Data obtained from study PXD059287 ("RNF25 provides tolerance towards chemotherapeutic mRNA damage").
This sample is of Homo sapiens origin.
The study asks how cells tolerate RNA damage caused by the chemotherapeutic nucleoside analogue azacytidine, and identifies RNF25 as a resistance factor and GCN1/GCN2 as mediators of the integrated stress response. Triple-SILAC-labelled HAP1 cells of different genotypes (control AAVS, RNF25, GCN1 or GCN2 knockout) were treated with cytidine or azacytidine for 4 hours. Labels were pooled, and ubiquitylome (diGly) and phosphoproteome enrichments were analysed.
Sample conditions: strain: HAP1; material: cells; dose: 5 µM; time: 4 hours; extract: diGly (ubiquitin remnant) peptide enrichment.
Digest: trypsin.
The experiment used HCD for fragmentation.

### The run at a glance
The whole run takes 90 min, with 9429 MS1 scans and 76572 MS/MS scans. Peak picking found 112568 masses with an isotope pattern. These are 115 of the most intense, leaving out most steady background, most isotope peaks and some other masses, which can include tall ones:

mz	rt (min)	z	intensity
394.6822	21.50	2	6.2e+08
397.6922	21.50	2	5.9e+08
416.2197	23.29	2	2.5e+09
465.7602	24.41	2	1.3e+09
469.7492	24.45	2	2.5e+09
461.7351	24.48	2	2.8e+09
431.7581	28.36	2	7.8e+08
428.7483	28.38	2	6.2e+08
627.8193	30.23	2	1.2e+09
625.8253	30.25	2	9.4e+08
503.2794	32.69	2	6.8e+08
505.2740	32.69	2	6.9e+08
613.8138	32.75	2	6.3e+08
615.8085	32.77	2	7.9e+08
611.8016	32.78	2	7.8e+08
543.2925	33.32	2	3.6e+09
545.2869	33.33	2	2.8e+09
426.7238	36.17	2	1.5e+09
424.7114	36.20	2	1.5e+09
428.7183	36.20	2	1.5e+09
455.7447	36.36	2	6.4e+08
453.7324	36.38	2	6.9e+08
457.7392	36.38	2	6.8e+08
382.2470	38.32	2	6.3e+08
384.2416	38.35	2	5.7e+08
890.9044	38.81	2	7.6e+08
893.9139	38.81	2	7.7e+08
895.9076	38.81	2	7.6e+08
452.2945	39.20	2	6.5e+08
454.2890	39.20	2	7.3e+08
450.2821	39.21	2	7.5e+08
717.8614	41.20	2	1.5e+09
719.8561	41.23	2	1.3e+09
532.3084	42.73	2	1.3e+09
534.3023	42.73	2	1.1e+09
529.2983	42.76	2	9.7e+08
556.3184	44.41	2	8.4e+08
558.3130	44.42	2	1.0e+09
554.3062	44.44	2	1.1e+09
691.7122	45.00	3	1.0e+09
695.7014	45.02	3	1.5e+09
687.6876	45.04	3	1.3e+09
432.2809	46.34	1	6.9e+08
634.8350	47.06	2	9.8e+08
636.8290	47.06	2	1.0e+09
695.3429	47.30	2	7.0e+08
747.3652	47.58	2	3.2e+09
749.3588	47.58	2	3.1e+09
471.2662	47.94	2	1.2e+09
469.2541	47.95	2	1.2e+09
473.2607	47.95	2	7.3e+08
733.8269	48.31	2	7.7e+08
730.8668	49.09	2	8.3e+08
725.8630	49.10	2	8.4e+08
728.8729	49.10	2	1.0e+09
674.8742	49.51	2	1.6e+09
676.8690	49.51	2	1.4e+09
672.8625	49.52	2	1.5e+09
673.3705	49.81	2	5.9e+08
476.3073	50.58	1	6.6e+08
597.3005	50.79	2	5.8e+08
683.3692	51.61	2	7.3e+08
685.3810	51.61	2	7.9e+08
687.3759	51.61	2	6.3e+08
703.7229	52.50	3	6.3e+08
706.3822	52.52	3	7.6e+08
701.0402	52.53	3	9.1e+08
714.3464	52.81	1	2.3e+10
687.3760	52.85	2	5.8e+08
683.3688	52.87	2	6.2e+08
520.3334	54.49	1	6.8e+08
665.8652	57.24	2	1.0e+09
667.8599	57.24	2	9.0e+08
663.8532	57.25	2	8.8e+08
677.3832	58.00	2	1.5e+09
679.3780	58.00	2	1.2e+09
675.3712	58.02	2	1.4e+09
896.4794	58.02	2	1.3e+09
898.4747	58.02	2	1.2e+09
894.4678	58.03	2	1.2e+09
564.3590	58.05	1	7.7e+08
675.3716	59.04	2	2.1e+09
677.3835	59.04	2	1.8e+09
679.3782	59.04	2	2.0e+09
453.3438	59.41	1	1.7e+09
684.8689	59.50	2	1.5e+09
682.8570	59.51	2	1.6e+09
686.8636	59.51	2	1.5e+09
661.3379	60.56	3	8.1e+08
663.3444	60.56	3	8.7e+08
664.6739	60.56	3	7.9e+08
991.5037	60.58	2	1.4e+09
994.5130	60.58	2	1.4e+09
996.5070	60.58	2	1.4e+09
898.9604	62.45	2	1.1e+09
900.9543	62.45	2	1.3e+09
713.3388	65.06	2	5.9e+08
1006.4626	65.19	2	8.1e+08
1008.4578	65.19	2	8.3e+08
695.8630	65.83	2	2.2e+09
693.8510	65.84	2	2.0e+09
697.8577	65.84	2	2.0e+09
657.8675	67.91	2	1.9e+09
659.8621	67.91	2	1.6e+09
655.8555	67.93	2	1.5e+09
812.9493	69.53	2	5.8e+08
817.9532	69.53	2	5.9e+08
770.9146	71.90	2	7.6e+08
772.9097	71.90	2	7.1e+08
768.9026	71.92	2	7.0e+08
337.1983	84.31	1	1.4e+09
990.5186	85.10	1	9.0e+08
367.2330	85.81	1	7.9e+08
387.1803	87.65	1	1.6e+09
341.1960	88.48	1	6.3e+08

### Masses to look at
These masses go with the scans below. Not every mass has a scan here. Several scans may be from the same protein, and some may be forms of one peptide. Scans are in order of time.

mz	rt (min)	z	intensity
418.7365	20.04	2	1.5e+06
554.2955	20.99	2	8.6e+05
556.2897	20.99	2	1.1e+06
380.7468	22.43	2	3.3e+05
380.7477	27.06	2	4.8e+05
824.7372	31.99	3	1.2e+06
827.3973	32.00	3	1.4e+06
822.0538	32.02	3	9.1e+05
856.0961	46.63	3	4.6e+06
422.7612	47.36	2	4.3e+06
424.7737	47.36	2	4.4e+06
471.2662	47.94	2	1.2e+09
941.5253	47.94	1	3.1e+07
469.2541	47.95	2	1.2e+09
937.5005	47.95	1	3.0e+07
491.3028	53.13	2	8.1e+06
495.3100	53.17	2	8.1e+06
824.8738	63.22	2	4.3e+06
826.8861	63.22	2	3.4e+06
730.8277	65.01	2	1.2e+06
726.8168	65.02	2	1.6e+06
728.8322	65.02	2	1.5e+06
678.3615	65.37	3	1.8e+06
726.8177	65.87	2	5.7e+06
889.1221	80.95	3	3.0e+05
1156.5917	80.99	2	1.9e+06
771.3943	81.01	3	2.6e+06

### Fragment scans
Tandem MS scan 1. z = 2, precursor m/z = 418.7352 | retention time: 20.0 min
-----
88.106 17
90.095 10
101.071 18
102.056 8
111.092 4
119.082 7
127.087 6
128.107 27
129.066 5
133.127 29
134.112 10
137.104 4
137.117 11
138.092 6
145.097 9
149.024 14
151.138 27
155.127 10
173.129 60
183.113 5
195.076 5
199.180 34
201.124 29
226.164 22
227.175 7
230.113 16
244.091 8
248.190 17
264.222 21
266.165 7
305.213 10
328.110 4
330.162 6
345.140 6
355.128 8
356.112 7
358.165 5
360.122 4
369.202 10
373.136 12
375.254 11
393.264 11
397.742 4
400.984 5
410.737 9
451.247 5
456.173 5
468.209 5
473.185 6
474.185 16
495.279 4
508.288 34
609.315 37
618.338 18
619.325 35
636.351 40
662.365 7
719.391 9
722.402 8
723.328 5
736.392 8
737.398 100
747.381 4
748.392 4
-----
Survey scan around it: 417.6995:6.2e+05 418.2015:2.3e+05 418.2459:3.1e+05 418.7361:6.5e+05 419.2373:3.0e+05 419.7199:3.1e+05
Likeliest peptide: VTQDELK[Label:2H(4)]
Assignment confidence: 99%
Matched peaks: imm Q = 101.07; imm E = 102.06; y1-H2O+ = 133.13; y1-NH3+ = 134.11; y1+ = 151.14; a2+ = 173.13; b2-H2O+ = 183.11; b2+ = 201.12; int. TQ = 230.11; int. QD = 244.09; y2+ = 264.22; int. TQD = 345.14; int. QDE-H2O = 355.13; y6++ = 369.20; int. QDE = 373.14; y3-H2O+ = 375.25; y3+ = 393.26; int. TQDE = 474.19; y4+ = 508.29; y5-H2O+ = 618.34; y5-NH3+ = 619.33; y5+ = 636.35; y6-H2O+ = 719.39; y6+ = 737.40

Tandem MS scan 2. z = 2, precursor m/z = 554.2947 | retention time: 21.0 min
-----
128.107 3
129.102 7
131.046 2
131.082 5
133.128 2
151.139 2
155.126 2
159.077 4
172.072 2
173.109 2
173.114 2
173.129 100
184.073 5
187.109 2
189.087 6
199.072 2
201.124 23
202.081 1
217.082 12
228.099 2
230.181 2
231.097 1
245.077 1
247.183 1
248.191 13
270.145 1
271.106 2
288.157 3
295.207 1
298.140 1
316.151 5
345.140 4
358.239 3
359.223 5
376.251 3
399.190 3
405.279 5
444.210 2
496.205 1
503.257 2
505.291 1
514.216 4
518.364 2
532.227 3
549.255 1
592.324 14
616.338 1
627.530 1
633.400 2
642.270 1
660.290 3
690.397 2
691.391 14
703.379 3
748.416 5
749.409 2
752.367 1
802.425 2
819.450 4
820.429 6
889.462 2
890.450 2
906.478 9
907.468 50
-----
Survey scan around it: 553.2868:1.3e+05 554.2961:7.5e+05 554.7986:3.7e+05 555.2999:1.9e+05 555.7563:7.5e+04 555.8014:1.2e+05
Likeliest peptide: TVSEVSEQPK[Label:2H(4)]
Assignment confidence: 99%
Matched peaks: y1-H2O+ = 133.13; y1+ = 151.14; a2+ = 173.13; int. VS = 187.11; int. SE-CO = 189.09; int. SE-H2O = 199.07; b2+ = 201.12; int. SE = 217.08; y2-H2O+ = 230.18; y2+ = 248.19; b3-H2O+ = 270.15; b3+ = 288.16; int. VSE-H2O = 298.14; int. VSE = 316.15; int. SEQ = 345.14; y3-H2O+ = 358.24; y3-NH3+ = 359.22; y3+ = 376.25; b4-H2O+ = 399.19; int. VSEQ = 444.21; y4+ = 505.29; y5+ = 592.32; y6+ = 691.39; y7-H2O+ = 802.43; y7+ = 820.43; y8-H2O+ = 889.46; y8-NH3+ = 890.45; y8+ = 907.47

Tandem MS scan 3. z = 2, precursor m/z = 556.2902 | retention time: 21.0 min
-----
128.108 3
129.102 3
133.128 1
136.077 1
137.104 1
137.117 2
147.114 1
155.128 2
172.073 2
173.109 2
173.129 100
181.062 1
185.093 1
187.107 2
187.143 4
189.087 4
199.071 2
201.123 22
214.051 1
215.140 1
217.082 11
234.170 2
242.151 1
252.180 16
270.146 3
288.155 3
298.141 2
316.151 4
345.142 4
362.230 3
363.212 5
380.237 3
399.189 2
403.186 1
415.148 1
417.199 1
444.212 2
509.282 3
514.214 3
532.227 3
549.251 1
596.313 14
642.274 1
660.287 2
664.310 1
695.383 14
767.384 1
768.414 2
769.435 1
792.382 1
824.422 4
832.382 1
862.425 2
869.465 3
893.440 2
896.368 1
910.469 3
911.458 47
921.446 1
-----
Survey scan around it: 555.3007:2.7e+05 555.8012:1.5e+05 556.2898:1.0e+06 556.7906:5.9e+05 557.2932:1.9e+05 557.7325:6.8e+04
Against scan 2, this peptide measures about 3.99 Da heavier. The peaks in common include scan 2's b2+ and b3+. Moved by the same mass: scan 2's y1+ to 155.13, y2+ to 252.18, y3+ to 380.24, y4+ to 509.28, y5+ to 596.31.
Likeliest peptide: TVSEVSEQPK[Label:13C(6)15N(2)]
Assignment confidence: 99%
Matched peaks: y1-H2O+ = 137.12; y1+ = 155.13; a2+ = 173.13; int. VS = 187.11; int. SE-CO = 189.09; int. SE-H2O = 199.07; b2+ = 201.12; int. SE = 217.08; y2-H2O+ = 234.17; y2+ = 252.18; b3-H2O+ = 270.15; b3+ = 288.16; int. VSE-H2O = 298.14; int. VSE = 316.15; int. SEQ = 345.14; y3-H2O+ = 362.23; y3-NH3+ = 363.21; y3+ = 380.24; b4-H2O+ = 399.19; int. SEVS = 403.19; b4+ = 417.20; int. VSEQ = 444.21; y4+ = 509.28; y5+ = 596.31; y6+ = 695.38; y7+ = 824.42; y8-H2O+ = 893.44; y8+ = 911.46

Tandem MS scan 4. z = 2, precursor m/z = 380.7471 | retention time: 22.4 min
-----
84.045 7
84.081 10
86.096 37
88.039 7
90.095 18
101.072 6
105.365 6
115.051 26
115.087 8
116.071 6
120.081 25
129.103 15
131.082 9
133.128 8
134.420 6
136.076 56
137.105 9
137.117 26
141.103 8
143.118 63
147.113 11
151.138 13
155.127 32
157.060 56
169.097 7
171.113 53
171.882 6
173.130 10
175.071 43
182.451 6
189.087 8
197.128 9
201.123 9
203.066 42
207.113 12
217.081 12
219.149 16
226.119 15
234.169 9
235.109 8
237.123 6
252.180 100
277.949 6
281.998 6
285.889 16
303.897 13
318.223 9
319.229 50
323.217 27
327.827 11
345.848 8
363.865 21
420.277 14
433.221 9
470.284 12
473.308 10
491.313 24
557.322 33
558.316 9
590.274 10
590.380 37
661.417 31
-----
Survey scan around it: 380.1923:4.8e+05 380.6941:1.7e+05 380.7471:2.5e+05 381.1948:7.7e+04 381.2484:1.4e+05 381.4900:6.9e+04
Likeliest peptide: VAVATPAK[Label:2H(4)]
Assignment confidence: 99%
Matched peaks: y1-H2O+ = 133.13; a2+ = 143.12; y1+ = 151.14; b2+ = 171.11; y3+ = 319.23; y4+ = 420.28; y5+ = 491.31; y6+ = 590.38; y7+ = 661.42

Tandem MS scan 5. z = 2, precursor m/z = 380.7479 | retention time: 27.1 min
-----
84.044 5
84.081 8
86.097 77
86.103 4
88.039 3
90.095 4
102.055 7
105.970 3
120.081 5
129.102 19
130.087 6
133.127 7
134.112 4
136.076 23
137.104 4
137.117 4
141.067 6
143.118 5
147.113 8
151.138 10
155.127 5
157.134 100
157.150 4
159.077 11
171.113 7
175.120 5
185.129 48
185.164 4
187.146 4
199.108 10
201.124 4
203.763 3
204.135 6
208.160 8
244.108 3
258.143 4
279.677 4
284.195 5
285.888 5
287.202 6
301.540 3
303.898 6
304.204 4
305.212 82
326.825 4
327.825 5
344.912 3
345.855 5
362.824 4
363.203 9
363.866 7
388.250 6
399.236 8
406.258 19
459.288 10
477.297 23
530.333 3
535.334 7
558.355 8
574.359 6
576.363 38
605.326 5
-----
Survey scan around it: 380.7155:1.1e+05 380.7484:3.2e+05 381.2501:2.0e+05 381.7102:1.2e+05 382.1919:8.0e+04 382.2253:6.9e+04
Likeliest peptide: ALVATPGK[Label:2H(4)]
Assignment confidence: 99%
Matched peaks: imm L/I = 86.10; y1-H2O+ = 133.13; y1-NH3+ = 134.11; int. VA-CO = 143.12; y1+ = 151.14; a2+ = 157.13; int. VA = 171.11; b2+ = 185.13; int. TP = 199.11; y2+ = 208.16; y6-H2O++ = 279.68; b3+ = 284.20; y3-H2O+ = 287.20; y3+ = 305.21; y4-H2O+ = 388.25; y4+ = 406.26; y5-H2O+ = 459.29; y5+ = 477.30; y6-H2O+ = 558.36; y6+ = 576.36

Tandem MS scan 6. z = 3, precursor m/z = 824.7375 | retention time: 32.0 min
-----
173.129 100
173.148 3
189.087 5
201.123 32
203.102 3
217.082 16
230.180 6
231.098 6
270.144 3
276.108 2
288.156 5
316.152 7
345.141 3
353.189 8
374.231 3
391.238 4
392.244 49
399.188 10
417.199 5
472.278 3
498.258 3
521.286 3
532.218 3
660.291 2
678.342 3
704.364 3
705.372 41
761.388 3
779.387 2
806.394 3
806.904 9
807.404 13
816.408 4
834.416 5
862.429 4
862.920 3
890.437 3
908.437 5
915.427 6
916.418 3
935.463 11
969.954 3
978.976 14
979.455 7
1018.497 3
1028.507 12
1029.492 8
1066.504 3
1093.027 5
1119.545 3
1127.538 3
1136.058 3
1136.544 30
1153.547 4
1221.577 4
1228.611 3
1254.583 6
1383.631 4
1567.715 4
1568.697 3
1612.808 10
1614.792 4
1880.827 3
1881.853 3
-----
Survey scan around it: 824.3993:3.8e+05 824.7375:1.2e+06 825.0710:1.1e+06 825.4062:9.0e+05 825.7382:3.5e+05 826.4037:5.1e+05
Against scan 2, the neutral mass is about 1364.62 Da heavier. Recurring here: that scan's b2+ and b3+. Moved by the same mass: scan 2's y2+ to 1612.81 (y15+ here).
Likeliest peptide: TVSEVSEQPK[Label:2H(4)]ETSMTEPSEPGSK[Label:2H(4)]
Assignment confidence: 99%
Matched peaks: a2+ = 173.13; int. TS = 189.09; b2+ = 201.12; int. ET-CO = 203.10; int. SE = 217.08; int. PK[Label:2H(4)] = 230.18; int. ET = 231.10; b3-H2O+ = 270.14; b3+ = 288.16; int. VSE = 316.15; int. SEQ = 345.14; y7++ = 353.19; y4-H2O+ = 374.23; y4+ = 392.24; b4-H2O+ = 399.19; b4+ = 417.20; b5-H2O+ = 498.26; y5+ = 521.29; int. PK[Label:2H(4)]ETSM = 678.34; y7+ = 705.37; y15++ = 806.90; y15++ M+1 = 807.40; y8-H2O+ = 816.41; y8+ = 834.42; y16-NH3++ = 862.43; y9+ = 935.46; y18++ = 978.98; y19++ = 1028.51; y10+ = 1066.50; y20++ = 1093.03; y21-H2O++ = 1127.54; y21++ = 1136.54; y11+ = 1153.55; y12+ = 1254.58; y13+ = 1383.63; y15+ = 1612.81

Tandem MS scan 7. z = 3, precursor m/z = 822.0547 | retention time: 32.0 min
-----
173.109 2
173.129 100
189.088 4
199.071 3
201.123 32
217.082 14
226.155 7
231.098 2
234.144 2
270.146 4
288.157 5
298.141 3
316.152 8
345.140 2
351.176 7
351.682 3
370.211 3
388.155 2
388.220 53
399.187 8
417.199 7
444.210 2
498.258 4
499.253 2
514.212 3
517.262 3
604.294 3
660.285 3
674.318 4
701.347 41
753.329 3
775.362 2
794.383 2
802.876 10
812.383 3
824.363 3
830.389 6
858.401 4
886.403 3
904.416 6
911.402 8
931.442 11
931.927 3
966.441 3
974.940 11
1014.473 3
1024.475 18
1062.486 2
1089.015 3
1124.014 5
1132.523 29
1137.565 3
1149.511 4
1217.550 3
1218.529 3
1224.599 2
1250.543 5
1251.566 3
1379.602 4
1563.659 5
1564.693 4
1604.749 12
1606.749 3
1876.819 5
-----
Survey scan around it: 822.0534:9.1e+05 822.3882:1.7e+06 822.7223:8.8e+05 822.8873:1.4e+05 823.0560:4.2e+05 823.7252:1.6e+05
Compared with scan 6, the neutral mass is about 8.05 Da lighter. The peaks in common include scan 6's b2+, b3+ and b4+. Moved by the same mass, divided by the ion's charge: that scan's y15+ to 1604.75, y15++ to 802.88, y18++ to 974.94, y19++ to 1024.48, y20++ to 1089.02.
Likeliest peptide: TVSEVSEQPKETSMTEPSEPGSK
Assignment confidence: 99%
Matched peaks: a2+ = 173.13; int. TS = 189.09; int. SE-H2O = 199.07; b2+ = 201.12; int. SE = 217.08; int. PK = 226.16; int. ET = 231.10; y2+ = 234.14; b3-H2O+ = 270.15; b3+ = 288.16; int. VSE-H2O = 298.14; int. VSE = 316.15; int. SEQ = 345.14; y7++ = 351.18; y4-H2O+ = 370.21; y4+ = 388.22; b4-H2O+ = 399.19; b4+ = 417.20; int. VSEQ = 444.21; b5-H2O+ = 498.26; y5-H2O+ = 499.25; y5+ = 517.26; y6+ = 604.29; int. PKETSM = 674.32; y7+ = 701.35; y15++ = 802.88; y8-H2O+ = 812.38; y8+ = 830.39; y16-NH3++ = 858.40; y9+ = 931.44; y18-NH3++ = 966.44; y18++ = 974.94; y19++ = 1024.48; y10+ = 1062.49; y20++ = 1089.02; y21-NH3++ = 1124.01; y21++ = 1132.52; y11+ = 1149.51; y12+ = 1250.54; y13+ = 1379.60; y15+ = 1604.75

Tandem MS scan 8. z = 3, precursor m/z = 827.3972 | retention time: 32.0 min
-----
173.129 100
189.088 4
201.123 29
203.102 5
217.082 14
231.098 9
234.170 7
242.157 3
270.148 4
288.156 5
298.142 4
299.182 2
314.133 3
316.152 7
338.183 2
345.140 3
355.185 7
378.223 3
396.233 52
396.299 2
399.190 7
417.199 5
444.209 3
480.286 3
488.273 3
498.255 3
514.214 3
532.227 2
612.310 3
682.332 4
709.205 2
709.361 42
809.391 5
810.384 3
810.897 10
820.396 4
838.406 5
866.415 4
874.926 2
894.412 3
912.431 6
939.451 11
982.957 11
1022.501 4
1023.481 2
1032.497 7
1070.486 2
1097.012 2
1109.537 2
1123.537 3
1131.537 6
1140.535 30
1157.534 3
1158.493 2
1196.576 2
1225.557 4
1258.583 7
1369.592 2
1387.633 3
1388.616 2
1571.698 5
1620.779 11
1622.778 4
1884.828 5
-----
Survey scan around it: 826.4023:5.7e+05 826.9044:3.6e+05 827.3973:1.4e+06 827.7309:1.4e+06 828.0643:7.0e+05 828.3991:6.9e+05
Compared with scan 7, the neutral mass is about 16.03 Da heavier. Recurring here: that scan's b2+, b3+ and b4+. Shifted by that mass, divided by the ion's charge: that scan's y15+ to 1620.78, y15++ to 810.90, y18++ to 982.96, y19++ to 1032.50, y20++ to 1097.01.
Likeliest peptide: TVSEVSEQPK[Label:13C(6)15N(2)]ETSMTEPSEPGSK[Label:13C(6)15N(2)]
Assignment confidence: 99%
Matched peaks: a2+ = 173.13; int. TS = 189.09; b2+ = 201.12; int. ET-CO = 203.10; int. SE = 217.08; int. ET = 231.10; int. PK[Label:13C(6)15N(2)] = 234.17; y2+ = 242.16; b3-H2O+ = 270.15; b3+ = 288.16; y6-NH3++ = 298.14; y3+ = 299.18; int. EPS = 314.13; int. VSE = 316.15; int. SEQ = 345.14; y7++ = 355.19; y4-H2O+ = 378.22; y4+ = 396.23; b4-H2O+ = 399.19; b4+ = 417.20; int. VSEQ = 444.21; b5-H2O+ = 498.26; y6+ = 612.31; int. PK[Label:13C(6)15N(2)]ETSM = 682.33; y7+ = 709.36; y15++ = 810.90; y8-H2O+ = 820.40; y8+ = 838.41; y16-NH3++ = 866.42; y16++ = 874.93; y9+ = 939.45; y18++ = 982.96; y19-H2O++ = 1023.48; y19++ = 1032.50; y10+ = 1070.49; y20++ = 1097.01; y21-H2O++ = 1131.54; y21++ = 1140.54; y11+ = 1157.53; y12+ = 1258.58; y13-H2O+ = 1369.59; y13+ = 1387.63; y15+ = 1620.78

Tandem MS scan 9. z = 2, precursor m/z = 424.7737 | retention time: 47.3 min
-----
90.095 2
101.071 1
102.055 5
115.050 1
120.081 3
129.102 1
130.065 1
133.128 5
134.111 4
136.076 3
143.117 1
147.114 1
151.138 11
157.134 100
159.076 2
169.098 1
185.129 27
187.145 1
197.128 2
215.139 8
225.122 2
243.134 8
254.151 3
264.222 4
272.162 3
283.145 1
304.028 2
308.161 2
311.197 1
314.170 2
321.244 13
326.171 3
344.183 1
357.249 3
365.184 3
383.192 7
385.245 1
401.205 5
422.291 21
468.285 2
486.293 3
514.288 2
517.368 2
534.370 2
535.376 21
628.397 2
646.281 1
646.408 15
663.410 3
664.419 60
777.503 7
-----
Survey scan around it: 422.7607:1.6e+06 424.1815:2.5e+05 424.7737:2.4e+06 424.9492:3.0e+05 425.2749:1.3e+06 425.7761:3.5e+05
Likeliest peptide: ALELTGLK[Label:2H(4)]
Assignment confidence: 99%
Matched peaks: imm E = 102.06; y1-H2O+ = 133.13; y1-NH3+ = 134.11; y1+ = 151.14; a2+ = 157.13; int. TG = 159.08; b2+ = 185.13; int. LT-CO = 187.15; int. LT-H2O = 197.13; int. LT = 215.14; int. LE-H2O = 225.12; int. LE = 243.13; int. LTG-H2O = 254.15; y2+ = 264.22; int. LTG = 272.16; b3+ = 314.17; y3+ = 321.24; int. ELT-H2O = 326.17; int. ELT = 344.18; int. LTGL = 385.25; int. ELTG = 401.21; y4+ = 422.29; y5-H2O+ = 517.37; y5+ = 535.38; y6-H2O+ = 646.41; y6+ = 664.42; y7+ = 777.50

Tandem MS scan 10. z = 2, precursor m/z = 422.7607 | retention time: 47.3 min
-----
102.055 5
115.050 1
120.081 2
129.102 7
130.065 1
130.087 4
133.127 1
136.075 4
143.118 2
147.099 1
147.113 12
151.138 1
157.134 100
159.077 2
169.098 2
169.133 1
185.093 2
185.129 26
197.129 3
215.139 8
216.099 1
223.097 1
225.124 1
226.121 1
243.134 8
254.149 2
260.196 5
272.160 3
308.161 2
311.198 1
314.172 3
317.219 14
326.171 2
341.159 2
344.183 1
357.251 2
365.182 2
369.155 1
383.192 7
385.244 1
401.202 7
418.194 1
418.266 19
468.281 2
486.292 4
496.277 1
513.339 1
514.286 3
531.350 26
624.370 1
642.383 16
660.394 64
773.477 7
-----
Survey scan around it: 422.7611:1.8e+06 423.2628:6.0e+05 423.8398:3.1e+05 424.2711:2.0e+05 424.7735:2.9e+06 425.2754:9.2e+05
Compared with scan 9, this peptide measures about 4.03 Da lighter. Recurring here: that scan's b2+ and b3+. Moved by the same mass: that scan's y1+ to 147.11, y2+ to 260.20, y3+ to 317.22, y4+ to 418.27, y5+ to 531.35.
Likeliest peptide: ALELTGLK
Assignment confidence: 99%
Matched peaks: imm E = 102.06; y1-H2O+ = 129.10; y1-NH3+ = 130.09; y1+ = 147.11; a2+ = 157.13; int. TG = 159.08; b2+ = 185.13; int. LT-H2O = 197.13; int. LT = 215.14; int. LE-H2O = 225.12; int. LE = 243.13; int. LTG-H2O = 254.15; y2+ = 260.20; int. LTG = 272.16; b3+ = 314.17; y3+ = 317.22; int. ELT-H2O = 326.17; int. ELT = 344.18; int. LTGL = 385.24; int. ELTG = 401.20; y4+ = 418.27; y5-H2O+ = 513.34; y5+ = 531.35; y6-H2O+ = 642.38; y6+ = 660.39; y7+ = 773.48

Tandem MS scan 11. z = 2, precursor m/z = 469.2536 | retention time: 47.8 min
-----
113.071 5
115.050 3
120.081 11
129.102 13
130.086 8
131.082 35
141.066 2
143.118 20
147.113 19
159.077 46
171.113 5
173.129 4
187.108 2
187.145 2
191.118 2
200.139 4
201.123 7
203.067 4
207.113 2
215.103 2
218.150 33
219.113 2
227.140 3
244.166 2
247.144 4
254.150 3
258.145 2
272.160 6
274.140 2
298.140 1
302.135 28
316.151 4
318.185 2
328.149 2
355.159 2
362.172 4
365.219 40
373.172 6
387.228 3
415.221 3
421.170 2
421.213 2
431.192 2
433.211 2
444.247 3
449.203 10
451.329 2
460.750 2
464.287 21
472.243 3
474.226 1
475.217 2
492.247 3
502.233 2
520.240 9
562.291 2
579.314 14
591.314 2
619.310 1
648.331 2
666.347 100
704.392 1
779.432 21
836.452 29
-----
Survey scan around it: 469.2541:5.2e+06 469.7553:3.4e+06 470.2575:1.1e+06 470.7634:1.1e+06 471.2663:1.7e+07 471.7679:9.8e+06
Likeliest peptide: TGISDVFAK
Assignment confidence: 99%
Matched peaks: imm F = 120.08; y1-H2O+ = 129.10; y1-NH3+ = 130.09; a2+ = 131.08; b2-H2O+ = 141.07; int. GI-CO = 143.12; y1+ = 147.11; b2+ = 159.08; int. GI = 171.11; int. DV-CO = 187.11; int. FA-CO = 191.12; y2-H2O+ = 200.14; y2-NH3+ = 201.12; int. SD = 203.07; int. DV = 215.10; y2+ = 218.15; int. FA = 219.11; a3+ = 244.17; int. VF = 247.14; b3-H2O+ = 254.15; int. GIS = 258.15; b3+ = 272.16; int. ISD-H2O = 298.14; int. SDV = 302.14; int. ISD = 316.15; int. DVF = 362.17; y3+ = 365.22; int. GISD = 373.17; int. ISDV = 415.22; int. DVFA = 433.21; int. SDVF = 449.20; y4+ = 464.29; y5-NH3+ = 562.29; y5+ = 579.31; y6-H2O+ = 648.33; y6+ = 666.35; y7+ = 779.43; y8+ = 836.45

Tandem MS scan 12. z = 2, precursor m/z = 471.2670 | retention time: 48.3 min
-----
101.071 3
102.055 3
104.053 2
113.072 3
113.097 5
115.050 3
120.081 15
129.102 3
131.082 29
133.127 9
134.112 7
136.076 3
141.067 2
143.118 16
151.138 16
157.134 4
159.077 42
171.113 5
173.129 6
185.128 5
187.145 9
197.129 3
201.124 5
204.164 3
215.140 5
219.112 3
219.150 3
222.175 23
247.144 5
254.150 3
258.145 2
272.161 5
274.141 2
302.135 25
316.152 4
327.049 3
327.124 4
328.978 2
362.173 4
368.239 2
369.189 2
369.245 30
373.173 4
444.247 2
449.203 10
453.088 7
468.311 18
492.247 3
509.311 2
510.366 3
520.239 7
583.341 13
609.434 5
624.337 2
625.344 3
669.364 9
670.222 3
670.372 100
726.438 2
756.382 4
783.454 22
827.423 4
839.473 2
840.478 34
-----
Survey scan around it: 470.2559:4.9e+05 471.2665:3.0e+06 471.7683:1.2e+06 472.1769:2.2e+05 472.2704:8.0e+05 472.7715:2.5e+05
Relative to scan 11, this peptide measures about 4.03 Da heavier. The peaks in common include that scan's b2+ and b3+. Moved by the same mass: scan 11's y1+ to 151.14, y2+ to 222.18, y3+ to 369.25, y4+ to 468.31, y5+ to 583.34.
Likeliest peptide: TGISDVFAK[Label:2H(4)]
Assignment confidence: 99%
Matched peaks: imm F = 120.08; a2+ = 131.08; y1-H2O+ = 133.13; y1-NH3+ = 134.11; b2-H2O+ = 141.07; int. GI-CO = 143.12; y1+ = 151.14; b2+ = 159.08; int. GI = 171.11; int. IS-CO = 173.13; int. IS = 201.12; y2-H2O+ = 204.16; int. FA = 219.11; int. VF-CO = 219.15; y2+ = 222.18; int. VF = 247.14; b3-H2O+ = 254.15; int. GIS = 258.15; b3+ = 272.16; int. SDV = 302.14; int. ISD = 316.15; int. DVF = 362.17; y3+ = 369.25; int. GISD = 373.17; int. SDVF = 449.20; y4+ = 468.31; y5+ = 583.34; y6+ = 670.37; y7+ = 783.45; y8+ = 840.48

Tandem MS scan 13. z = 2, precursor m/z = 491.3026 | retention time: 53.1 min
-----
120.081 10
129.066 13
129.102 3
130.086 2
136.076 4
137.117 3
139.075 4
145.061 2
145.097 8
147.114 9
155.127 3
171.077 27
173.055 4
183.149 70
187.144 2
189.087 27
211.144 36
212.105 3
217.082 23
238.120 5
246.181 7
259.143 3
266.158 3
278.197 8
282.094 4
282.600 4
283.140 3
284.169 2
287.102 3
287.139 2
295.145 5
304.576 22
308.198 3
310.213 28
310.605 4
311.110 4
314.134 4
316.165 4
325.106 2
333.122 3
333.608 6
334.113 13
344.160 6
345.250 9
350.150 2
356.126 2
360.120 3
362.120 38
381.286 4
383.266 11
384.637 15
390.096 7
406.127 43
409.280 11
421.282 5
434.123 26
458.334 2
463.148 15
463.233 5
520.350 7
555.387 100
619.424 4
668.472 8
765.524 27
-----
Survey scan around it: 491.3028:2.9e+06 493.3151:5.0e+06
Likeliest peptide: TDPIPIVVK
Assignment confidence: 99%
Matched peaks: y1-H2O+ = 129.10; y1-NH3+ = 130.09; y1+ = 147.11; a2+ = 189.09; b2+ = 217.08; y2+ = 246.18; y5++ = 278.20; int. PIP = 308.20; int. PIV = 310.21; b3+ = 314.13; y3+ = 345.25; y7++ = 383.27; int. PIVV = 409.28; int. PIPI = 421.28; y4+ = 458.33; int. PIPIV = 520.35; y5+ = 555.39; y6+ = 668.47; y7+ = 765.52

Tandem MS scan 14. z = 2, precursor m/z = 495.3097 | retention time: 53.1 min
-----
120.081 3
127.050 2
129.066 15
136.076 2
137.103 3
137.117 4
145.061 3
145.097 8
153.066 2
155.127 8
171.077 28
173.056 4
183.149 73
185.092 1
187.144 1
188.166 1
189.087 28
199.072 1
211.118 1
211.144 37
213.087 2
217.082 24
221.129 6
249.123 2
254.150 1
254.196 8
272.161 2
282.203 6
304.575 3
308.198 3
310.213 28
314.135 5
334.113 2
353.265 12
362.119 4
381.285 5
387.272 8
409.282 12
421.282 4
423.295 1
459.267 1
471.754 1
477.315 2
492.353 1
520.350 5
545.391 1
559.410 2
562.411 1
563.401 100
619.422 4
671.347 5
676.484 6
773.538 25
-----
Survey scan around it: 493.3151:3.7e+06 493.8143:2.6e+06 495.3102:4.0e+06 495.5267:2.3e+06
Relative to scan 13, the neutral mass is about 8.01 Da heavier. Recurring here: scan 13's b2+ and b3+. Shifted by that mass, divided by the ion's charge: that scan's y1+ to 155.13, y2+ to 254.20, y3+ to 353.27, y5+ to 563.40, y5++ to 282.20.
Likeliest peptide: TDPIPIVVK[Label:13C(6)15N(2)]
Assignment confidence: 99%
Matched peaks: y1-H2O+ = 137.12; y1+ = 155.13; int. PI-CO = 183.15; int. DP-CO = 185.09; a2+ = 189.09; b2-H2O+ = 199.07; int. PI = 211.14; int. DP = 213.09; b2+ = 217.08; y2+ = 254.20; y5++ = 282.20; int. PIP = 308.20; int. PIV = 310.21; b3+ = 314.14; y3+ = 353.27; y7++ = 387.27; int. PIVV = 409.28; int. PIPI = 421.28; int. IPIV = 423.30; int. PIPIV = 520.35; y5+ = 563.40; int. PIPIVV = 619.42; y6+ = 676.48; y7+ = 773.54

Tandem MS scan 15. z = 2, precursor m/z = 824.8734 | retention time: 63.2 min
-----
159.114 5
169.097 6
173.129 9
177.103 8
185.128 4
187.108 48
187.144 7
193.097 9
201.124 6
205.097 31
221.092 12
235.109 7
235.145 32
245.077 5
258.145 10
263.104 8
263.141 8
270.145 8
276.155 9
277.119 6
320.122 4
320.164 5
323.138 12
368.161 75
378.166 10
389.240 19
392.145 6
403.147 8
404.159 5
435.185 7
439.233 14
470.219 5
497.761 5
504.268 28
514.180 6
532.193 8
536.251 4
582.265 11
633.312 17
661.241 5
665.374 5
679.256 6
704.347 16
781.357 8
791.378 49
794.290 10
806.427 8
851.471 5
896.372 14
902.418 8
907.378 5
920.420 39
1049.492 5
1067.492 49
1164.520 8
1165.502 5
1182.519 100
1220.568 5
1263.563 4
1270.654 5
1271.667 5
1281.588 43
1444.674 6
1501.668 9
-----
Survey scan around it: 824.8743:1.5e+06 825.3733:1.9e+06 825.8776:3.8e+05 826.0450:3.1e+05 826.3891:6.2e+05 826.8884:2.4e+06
Likeliest peptide: FGYVDFESAEDLEK
Assignment confidence: 99%
Matched peaks: a2+ = 177.10; int. GY-CO = 193.10; b2+ = 205.10; int. GY = 221.09; int. DF-CO = 235.11; int. YV-CO = 235.15; int. ED = 245.08; y2-H2O+ = 258.15; int. DF = 263.10; int. YV = 263.14; y2+ = 276.16; int. FE = 277.12; int. GYV = 320.16; b3+ = 368.16; int. YVD = 378.17; y3+ = 389.24; int. DFE = 392.15; int. SAED = 403.15; int. GYVD = 435.19; y4+ = 504.27; y5+ = 633.31; y6+ = 704.35; y7+ = 791.38; y8-H2O+ = 902.42; y8+ = 920.42; y9-H2O+ = 1049.49; y9+ = 1067.49; y10-NH3+ = 1165.50; y10+ = 1182.52; y11+ = 1281.59; y13+ = 1501.67

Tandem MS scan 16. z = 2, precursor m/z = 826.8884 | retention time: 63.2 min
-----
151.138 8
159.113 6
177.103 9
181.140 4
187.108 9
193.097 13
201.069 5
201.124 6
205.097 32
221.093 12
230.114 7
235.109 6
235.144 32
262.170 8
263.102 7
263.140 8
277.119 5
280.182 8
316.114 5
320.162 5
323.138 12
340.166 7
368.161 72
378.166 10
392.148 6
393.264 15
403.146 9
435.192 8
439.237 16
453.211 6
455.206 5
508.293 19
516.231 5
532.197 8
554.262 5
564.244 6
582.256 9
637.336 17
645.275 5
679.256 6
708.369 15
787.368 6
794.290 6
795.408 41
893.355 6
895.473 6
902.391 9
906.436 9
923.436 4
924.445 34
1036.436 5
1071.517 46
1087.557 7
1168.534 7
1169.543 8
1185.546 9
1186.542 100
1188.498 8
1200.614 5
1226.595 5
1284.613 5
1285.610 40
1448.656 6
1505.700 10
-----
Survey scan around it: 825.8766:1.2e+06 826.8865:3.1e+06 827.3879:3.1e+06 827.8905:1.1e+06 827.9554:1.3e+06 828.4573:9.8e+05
Compared with scan 15, the neutral mass is about 4.03 Da heavier. The peaks in common include that scan's b2+ and b3+. Moved by the same mass: scan 15's y2+ to 280.18, y3+ to 393.26, y4+ to 508.29, y5+ to 637.34, y6+ to 708.37.
Likeliest peptide: FGYVDFESAEDLEK[Label:2H(4)]
Assignment confidence: 99%
Matched peaks: y1+ = 151.14; a2+ = 177.10; int. GY-CO = 193.10; b2+ = 205.10; int. GY = 221.09; int. DF-CO = 235.11; int. YV-CO = 235.14; y2-H2O+ = 262.17; int. DF = 263.10; int. YV = 263.14; int. FE = 277.12; y2+ = 280.18; int. AED = 316.11; int. GYV = 320.16; a3+ = 340.17; b3+ = 368.16; int. YVD = 378.17; int. DFE = 392.15; y3+ = 393.26; int. SAED = 403.15; int. GYVD = 435.19; y4+ = 508.29; a5+ = 554.26; b5-H2O+ = 564.24; b5+ = 582.26; y5+ = 637.34; y6+ = 708.37; y7+ = 795.41; y8-H2O+ = 906.44; y8+ = 924.45; y9+ = 1071.52; y10-H2O+ = 1168.53; y10-H2O+ M+1 = 1169.54; y10+ = 1186.54; y11+ = 1285.61; y13+ = 1505.70

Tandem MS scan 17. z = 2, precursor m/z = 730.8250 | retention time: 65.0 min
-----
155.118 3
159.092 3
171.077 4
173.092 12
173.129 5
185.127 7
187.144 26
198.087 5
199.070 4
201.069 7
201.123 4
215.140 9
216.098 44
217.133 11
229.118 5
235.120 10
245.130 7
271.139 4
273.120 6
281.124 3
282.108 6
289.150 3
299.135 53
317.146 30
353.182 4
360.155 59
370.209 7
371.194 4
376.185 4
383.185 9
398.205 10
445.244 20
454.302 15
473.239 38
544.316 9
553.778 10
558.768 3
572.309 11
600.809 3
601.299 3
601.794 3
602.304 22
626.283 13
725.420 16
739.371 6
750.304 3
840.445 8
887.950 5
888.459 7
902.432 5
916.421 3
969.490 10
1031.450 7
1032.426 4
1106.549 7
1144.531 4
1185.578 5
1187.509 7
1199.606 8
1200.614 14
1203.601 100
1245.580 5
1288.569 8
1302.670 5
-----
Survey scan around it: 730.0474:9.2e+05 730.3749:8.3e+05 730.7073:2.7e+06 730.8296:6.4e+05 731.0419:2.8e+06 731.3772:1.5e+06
Likeliest peptide: TATGC[+125.0477]YIGWC[+125.0477]K[+8.0142]
Assignment confidence: 80%
Matched peaks: imm W = 159.09; b2+ = 173.09; y2+ = 383.19; y4+ = 626.28; y5+ = 739.37; y6+ = 902.43; y8+ = 1187.51; y9+ = 1288.57

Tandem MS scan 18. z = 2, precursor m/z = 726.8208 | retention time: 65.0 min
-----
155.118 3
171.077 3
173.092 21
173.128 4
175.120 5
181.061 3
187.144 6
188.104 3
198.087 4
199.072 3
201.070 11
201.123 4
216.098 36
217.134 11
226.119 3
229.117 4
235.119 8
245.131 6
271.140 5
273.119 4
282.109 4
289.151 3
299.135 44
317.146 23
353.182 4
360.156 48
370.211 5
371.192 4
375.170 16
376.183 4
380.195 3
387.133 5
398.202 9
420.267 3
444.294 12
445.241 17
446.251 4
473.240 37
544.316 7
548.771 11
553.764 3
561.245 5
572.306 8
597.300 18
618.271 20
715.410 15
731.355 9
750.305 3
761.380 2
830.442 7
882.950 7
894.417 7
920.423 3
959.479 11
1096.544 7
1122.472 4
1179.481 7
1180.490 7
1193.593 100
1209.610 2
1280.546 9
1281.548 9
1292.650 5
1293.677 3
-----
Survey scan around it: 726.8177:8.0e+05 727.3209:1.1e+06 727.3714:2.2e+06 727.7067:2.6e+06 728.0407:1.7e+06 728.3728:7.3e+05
Likeliest peptide: TATGC[+125.0477]YIGWC[+125.0477]K
Assignment confidence: 90%
Matched peaks: b2+ = 173.09; y2+ = 375.17; y3+ = 561.25; y4+ = 618.27; y5+ = 731.36; y6+ = 894.42; y7+ = 1122.47; y9+ = 1280.55; y9+ M+1 = 1281.55
Probably co-isolated: TNTVPFDLVPHEDGVDVAVR (3+, m/z 727.37): y1+ = 175.12; b2+ = 216.10; b3+ = 317.15; y4+ = 444.29; y7+ = 715.41; y8+ = 830.44; y9+ = 959.48; y10+ = 1096.54; y11+ = 1193.59

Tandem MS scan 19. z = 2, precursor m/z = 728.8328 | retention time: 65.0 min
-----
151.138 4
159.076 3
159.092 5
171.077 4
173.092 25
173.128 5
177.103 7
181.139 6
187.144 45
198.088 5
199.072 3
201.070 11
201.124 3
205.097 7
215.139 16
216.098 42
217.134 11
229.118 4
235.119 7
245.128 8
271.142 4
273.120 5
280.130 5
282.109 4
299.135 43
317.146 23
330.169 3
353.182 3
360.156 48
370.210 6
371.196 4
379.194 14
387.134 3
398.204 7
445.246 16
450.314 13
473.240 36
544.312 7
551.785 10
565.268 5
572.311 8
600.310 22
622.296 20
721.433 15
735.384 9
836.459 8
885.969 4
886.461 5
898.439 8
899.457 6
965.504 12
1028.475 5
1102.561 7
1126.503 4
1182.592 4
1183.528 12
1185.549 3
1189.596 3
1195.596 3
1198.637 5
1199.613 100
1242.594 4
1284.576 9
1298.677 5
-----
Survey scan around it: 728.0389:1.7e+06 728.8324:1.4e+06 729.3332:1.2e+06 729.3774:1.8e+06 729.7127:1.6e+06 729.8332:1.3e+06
Against scan 18, this peptide measures about 4.02 Da heavier. Recurring here: that scan's b2+. Moved by the same mass: that scan's y2+ to 379.19, y3+ to 565.27, y4+ to 622.30, y5+ to 735.38, y6+ to 898.44.
Likeliest peptide: TATGC[+125.0477]YIGWC[+125.0477]K[+4.0251]
Assignment confidence: 90%
Matched peaks: y1+ = 151.14; imm W = 159.09; b2+ = 173.09; y2+ = 379.19; y3+ = 565.27; y4+ = 622.30; y5+ = 735.38; y6+ = 898.44; y7+ = 1126.50; y8+ = 1183.53; y9+ = 1284.58

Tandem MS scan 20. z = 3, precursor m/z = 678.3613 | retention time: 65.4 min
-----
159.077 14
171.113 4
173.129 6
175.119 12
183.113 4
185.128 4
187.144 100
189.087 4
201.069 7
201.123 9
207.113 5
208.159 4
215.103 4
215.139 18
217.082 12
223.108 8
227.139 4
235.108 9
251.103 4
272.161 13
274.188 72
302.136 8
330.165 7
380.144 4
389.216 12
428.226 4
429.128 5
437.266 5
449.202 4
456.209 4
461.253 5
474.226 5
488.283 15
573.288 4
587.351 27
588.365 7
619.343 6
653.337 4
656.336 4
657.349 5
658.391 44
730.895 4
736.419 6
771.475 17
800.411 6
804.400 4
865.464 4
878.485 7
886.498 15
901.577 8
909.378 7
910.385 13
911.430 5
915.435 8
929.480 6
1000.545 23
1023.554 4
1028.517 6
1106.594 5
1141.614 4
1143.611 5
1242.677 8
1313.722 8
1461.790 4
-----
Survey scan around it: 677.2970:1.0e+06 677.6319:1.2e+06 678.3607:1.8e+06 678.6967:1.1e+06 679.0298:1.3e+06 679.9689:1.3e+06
Compared with scan 11, this peptide measures about 1095.57 Da heavier. The peaks in common include scan 11's b2+ and b3+. Moved by the same mass: scan 11's y1+ to 1242.68 (y10+ here), y2+ to 1313.72 (y11+ here).
Likeliest peptide: TGISDVFAK[GG]NDLAVVDVR
Assignment confidence: 99%
Matched peaks: b2+ = 159.08; int. GI = 171.11; int. IS-CO = 173.13; y1+ = 175.12; int. IS-H2O = 183.11; int. LA = 185.13; int. IS = 201.12; int. DV = 215.10; b3+ = 272.16; y2+ = 274.19; int. SDV = 302.14; y3+ = 389.22; int. AK[GG]N = 428.23; int. SDVF = 449.20; b5-H2O+ = 456.21; int. FAK[GG] = 461.25; b5+ = 474.23; y4+ = 488.28; b6+ = 573.29; y5+ = 587.35; y6+ = 658.39; y12++ = 730.90; y7+ = 771.48; y8+ = 886.50; y16-NH3++ = 929.48; y9+ = 1000.55; y10+ = 1242.68; y11+ = 1313.72

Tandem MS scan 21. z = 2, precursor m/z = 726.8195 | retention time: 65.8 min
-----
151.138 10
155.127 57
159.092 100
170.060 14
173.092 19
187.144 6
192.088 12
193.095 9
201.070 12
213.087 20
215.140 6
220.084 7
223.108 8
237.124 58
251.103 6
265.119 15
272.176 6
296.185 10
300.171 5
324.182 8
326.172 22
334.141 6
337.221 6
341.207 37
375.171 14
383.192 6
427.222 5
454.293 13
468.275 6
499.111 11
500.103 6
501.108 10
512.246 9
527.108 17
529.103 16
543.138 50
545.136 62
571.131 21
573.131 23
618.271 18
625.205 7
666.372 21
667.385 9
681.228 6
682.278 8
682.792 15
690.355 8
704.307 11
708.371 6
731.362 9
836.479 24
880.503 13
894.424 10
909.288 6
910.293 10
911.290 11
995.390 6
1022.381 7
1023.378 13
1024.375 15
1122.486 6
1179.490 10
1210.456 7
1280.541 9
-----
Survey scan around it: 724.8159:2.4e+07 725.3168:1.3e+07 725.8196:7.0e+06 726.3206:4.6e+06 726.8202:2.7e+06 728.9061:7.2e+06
The same precursor as scan 18. Recurring here: scan 18's b2+, y2+, y4+, y5+, y6+, y7+ and y9+.
Likeliest peptide: TATGC[+125.0477]YIGWC[+125.0477]K
Assignment confidence: 90%
Matched peaks: imm W = 159.09; b2+ = 173.09; y2+ = 375.17; y4+ = 618.27; y5+ = 731.36; y6+ = 894.42; y7+ = 1122.49; y8+ = 1179.49; y9+ = 1280.54

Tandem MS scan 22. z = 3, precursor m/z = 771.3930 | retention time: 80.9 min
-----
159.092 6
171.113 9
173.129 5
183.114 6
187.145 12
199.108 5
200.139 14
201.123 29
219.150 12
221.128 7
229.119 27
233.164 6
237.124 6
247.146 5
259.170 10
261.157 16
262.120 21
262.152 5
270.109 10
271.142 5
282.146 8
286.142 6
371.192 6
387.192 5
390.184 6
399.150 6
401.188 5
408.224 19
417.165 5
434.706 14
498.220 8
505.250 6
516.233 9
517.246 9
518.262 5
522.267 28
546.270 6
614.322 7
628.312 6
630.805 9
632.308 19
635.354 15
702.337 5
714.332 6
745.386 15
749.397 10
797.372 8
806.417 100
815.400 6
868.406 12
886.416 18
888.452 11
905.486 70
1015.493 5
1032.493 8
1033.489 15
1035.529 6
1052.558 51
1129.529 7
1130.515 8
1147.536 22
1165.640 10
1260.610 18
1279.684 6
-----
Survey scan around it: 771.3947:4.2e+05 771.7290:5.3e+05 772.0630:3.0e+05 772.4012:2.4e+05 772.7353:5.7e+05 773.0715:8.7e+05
Likeliest peptide: VEGTEPTTAFNLFVGNLNFNK
Assignment confidence: 99%
Matched peaks: int. PT-CO = 171.11; int. PT = 199.11; a2+ = 201.12; int. FV-CO = 219.15; b2+ = 229.12; int. FV = 247.15; y2+ = 261.16; int. FN = 262.12; int. VGN = 271.14; b3+ = 286.14; int. PTTA = 371.19; b4+ = 387.19; y3+ = 408.22; int. EGTE = 417.17; b5-H2O+ = 498.22; b5+ = 516.23; y9-NH3++ = 518.26; y4+ = 522.27; int. PTTAFN = 632.31; y5+ = 635.35; b7+ = 714.33; y6+ = 749.40; b8-H2O+ = 797.37; y7+ = 806.42; b9-H2O+ = 868.41; b9+ = 886.42; y8-NH3+ = 888.45; y8+ = 905.49; b10+ = 1033.49; y9-NH3+ = 1035.53; y9+ = 1052.56; b11-H2O+ = 1129.53; b11-NH3+ = 1130.52; b11+ = 1147.54; y10+ = 1165.64; b12+ = 1260.61; y11+ = 1279.68

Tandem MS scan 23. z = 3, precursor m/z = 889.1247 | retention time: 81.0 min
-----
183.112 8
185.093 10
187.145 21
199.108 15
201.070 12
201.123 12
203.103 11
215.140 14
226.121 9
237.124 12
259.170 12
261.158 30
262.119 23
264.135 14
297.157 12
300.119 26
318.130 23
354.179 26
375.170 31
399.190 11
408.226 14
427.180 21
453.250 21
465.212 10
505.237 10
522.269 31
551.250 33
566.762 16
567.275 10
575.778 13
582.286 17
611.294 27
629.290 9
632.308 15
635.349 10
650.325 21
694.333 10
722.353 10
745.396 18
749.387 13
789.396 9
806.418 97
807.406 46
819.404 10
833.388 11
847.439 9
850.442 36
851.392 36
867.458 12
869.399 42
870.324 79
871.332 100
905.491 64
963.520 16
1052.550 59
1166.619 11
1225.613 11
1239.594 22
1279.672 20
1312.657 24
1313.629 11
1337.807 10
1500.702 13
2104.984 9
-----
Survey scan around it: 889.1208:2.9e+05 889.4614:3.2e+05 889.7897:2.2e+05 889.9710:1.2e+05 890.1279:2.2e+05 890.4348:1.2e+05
Compared with scan 22, the neutral mass is about 353.20 Da heavier. The peaks in common include that scan's y3+, y4+, y5+, y6+, y7+, y8+, y9+ and y11+. Moved by the same mass: that scan's b9+ to 1239.59 (b11+ here), b11+ to 1500.70 (b13+ here).
Likeliest peptide: [Gln->pyro-Glu]-QK[GG]VEGTEPTTAFNLFVGNLNFNK
Assignment confidence: 90%
Matched peaks: int. TT-H2O = 185.09; int. PT = 199.11; int. TT = 203.10; y2+ = 261.16; int. FN = 262.12; b2+ = 354.18; y3+ = 408.23; b3+ = 453.25; y4-NH3+ = 505.24; y4+ = 522.27; b10-H2O++ = 575.78; b4+ = 582.29; b11-H2O++ = 611.29; int. PTTAFN = 632.31; y5+ = 635.35; b6-H2O+ = 722.35; y6+ = 749.39; y7-NH3+ = 789.40; y7+ = 806.42; b14++ = 807.41; y15++ = 850.44; b7-H2O+ = 851.39; b7+ = 869.40; y8+ = 905.49; y9+ = 1052.55; b11+ = 1239.59; y11+ = 1279.67; b13+ = 1500.70

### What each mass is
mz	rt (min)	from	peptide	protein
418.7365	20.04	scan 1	VTQDELK[Label:2H(4)]	NCL
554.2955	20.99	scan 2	TVSEVSEQPK[Label:2H(4)]	GPATCH8
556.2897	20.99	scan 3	TVSEVSEQPK[Label:13C(6)15N(2)]	GPATCH8
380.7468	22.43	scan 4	VAVATPAK[Label:2H(4)]	NCL
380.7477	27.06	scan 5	ALVATPGK[Label:2H(4)]	NCL
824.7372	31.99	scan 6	TVSEVSEQPK[Label:2H(4)]ETSMTEPSEPGSK[Label:2H(4)]	GPATCH8
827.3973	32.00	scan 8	TVSEVSEQPK[Label:13C(6)15N(2)]ETSMTEPSEPGSK[Label:13C(6)15N(2)]	GPATCH8
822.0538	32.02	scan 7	TVSEVSEQPKETSMTEPSEPGSK	GPATCH8
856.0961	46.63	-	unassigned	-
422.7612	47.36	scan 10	ALELTGLK	NCL
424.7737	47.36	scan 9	ALELTGLK[Label:2H(4)]	NCL
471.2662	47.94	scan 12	TGISDVFAK[Label:2H(4)]	NCL
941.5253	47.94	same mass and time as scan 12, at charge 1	TGISDVFAK[Label:2H(4)]	NCL
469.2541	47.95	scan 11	TGISDVFAK	NCL
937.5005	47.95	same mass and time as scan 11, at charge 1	TGISDVFAK	NCL
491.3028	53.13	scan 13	TDPIPIVVK	GPATCH8
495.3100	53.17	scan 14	TDPIPIVVK[Label:13C(6)15N(2)]	GPATCH8
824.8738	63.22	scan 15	FGYVDFESAEDLEK	NCL
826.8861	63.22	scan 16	FGYVDFESAEDLEK[Label:2H(4)]	NCL
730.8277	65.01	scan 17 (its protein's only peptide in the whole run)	TATGC[+125.0477]YIGWC[+125.0477]K[+8.0142] (uncertain)	APOOL, if the peptide is right (rests on one peptide)
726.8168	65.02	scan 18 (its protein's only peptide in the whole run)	TATGC[+125.0477]YIGWC[+125.0477]K	APOOL (rests on one peptide)
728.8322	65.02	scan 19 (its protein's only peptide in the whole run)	TATGC[+125.0477]YIGWC[+125.0477]K[+4.0251]	APOOL (rests on one peptide)
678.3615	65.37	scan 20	TGISDVFAK[GG]NDLAVVDVR	NCL
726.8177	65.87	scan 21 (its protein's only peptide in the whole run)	TATGC[+125.0477]YIGWC[+125.0477]K	APOOL (rests on one peptide)
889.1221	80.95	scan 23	[Gln->pyro-Glu]-QK[GG]VEGTEPTTAFNLFVGNLNFNK	NCL
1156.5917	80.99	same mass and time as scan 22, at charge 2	VEGTEPTTAFNLFVGNLNFNK	NCL
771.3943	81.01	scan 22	VEGTEPTTAFNLFVGNLNFNK	NCL

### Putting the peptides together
- Scans 1, 4, 5, 9, 10, 11, 12, 15, 16, 20, 22 and 23: 9 peptides of Nucleolin (NCL, P19338). These scans cover residues 72-79, 117-124, 296-318, 325-342, 349-370 and 404-410 of its 710 residues.
- Scans 2, 3, 6, 7, 8, 13 and 14: 3 peptides of G patch domain-containing protein 8 (GPATCH8, Q9UKJ3). These scans cover residues 67-75 and 457-479 of its 1502 residues.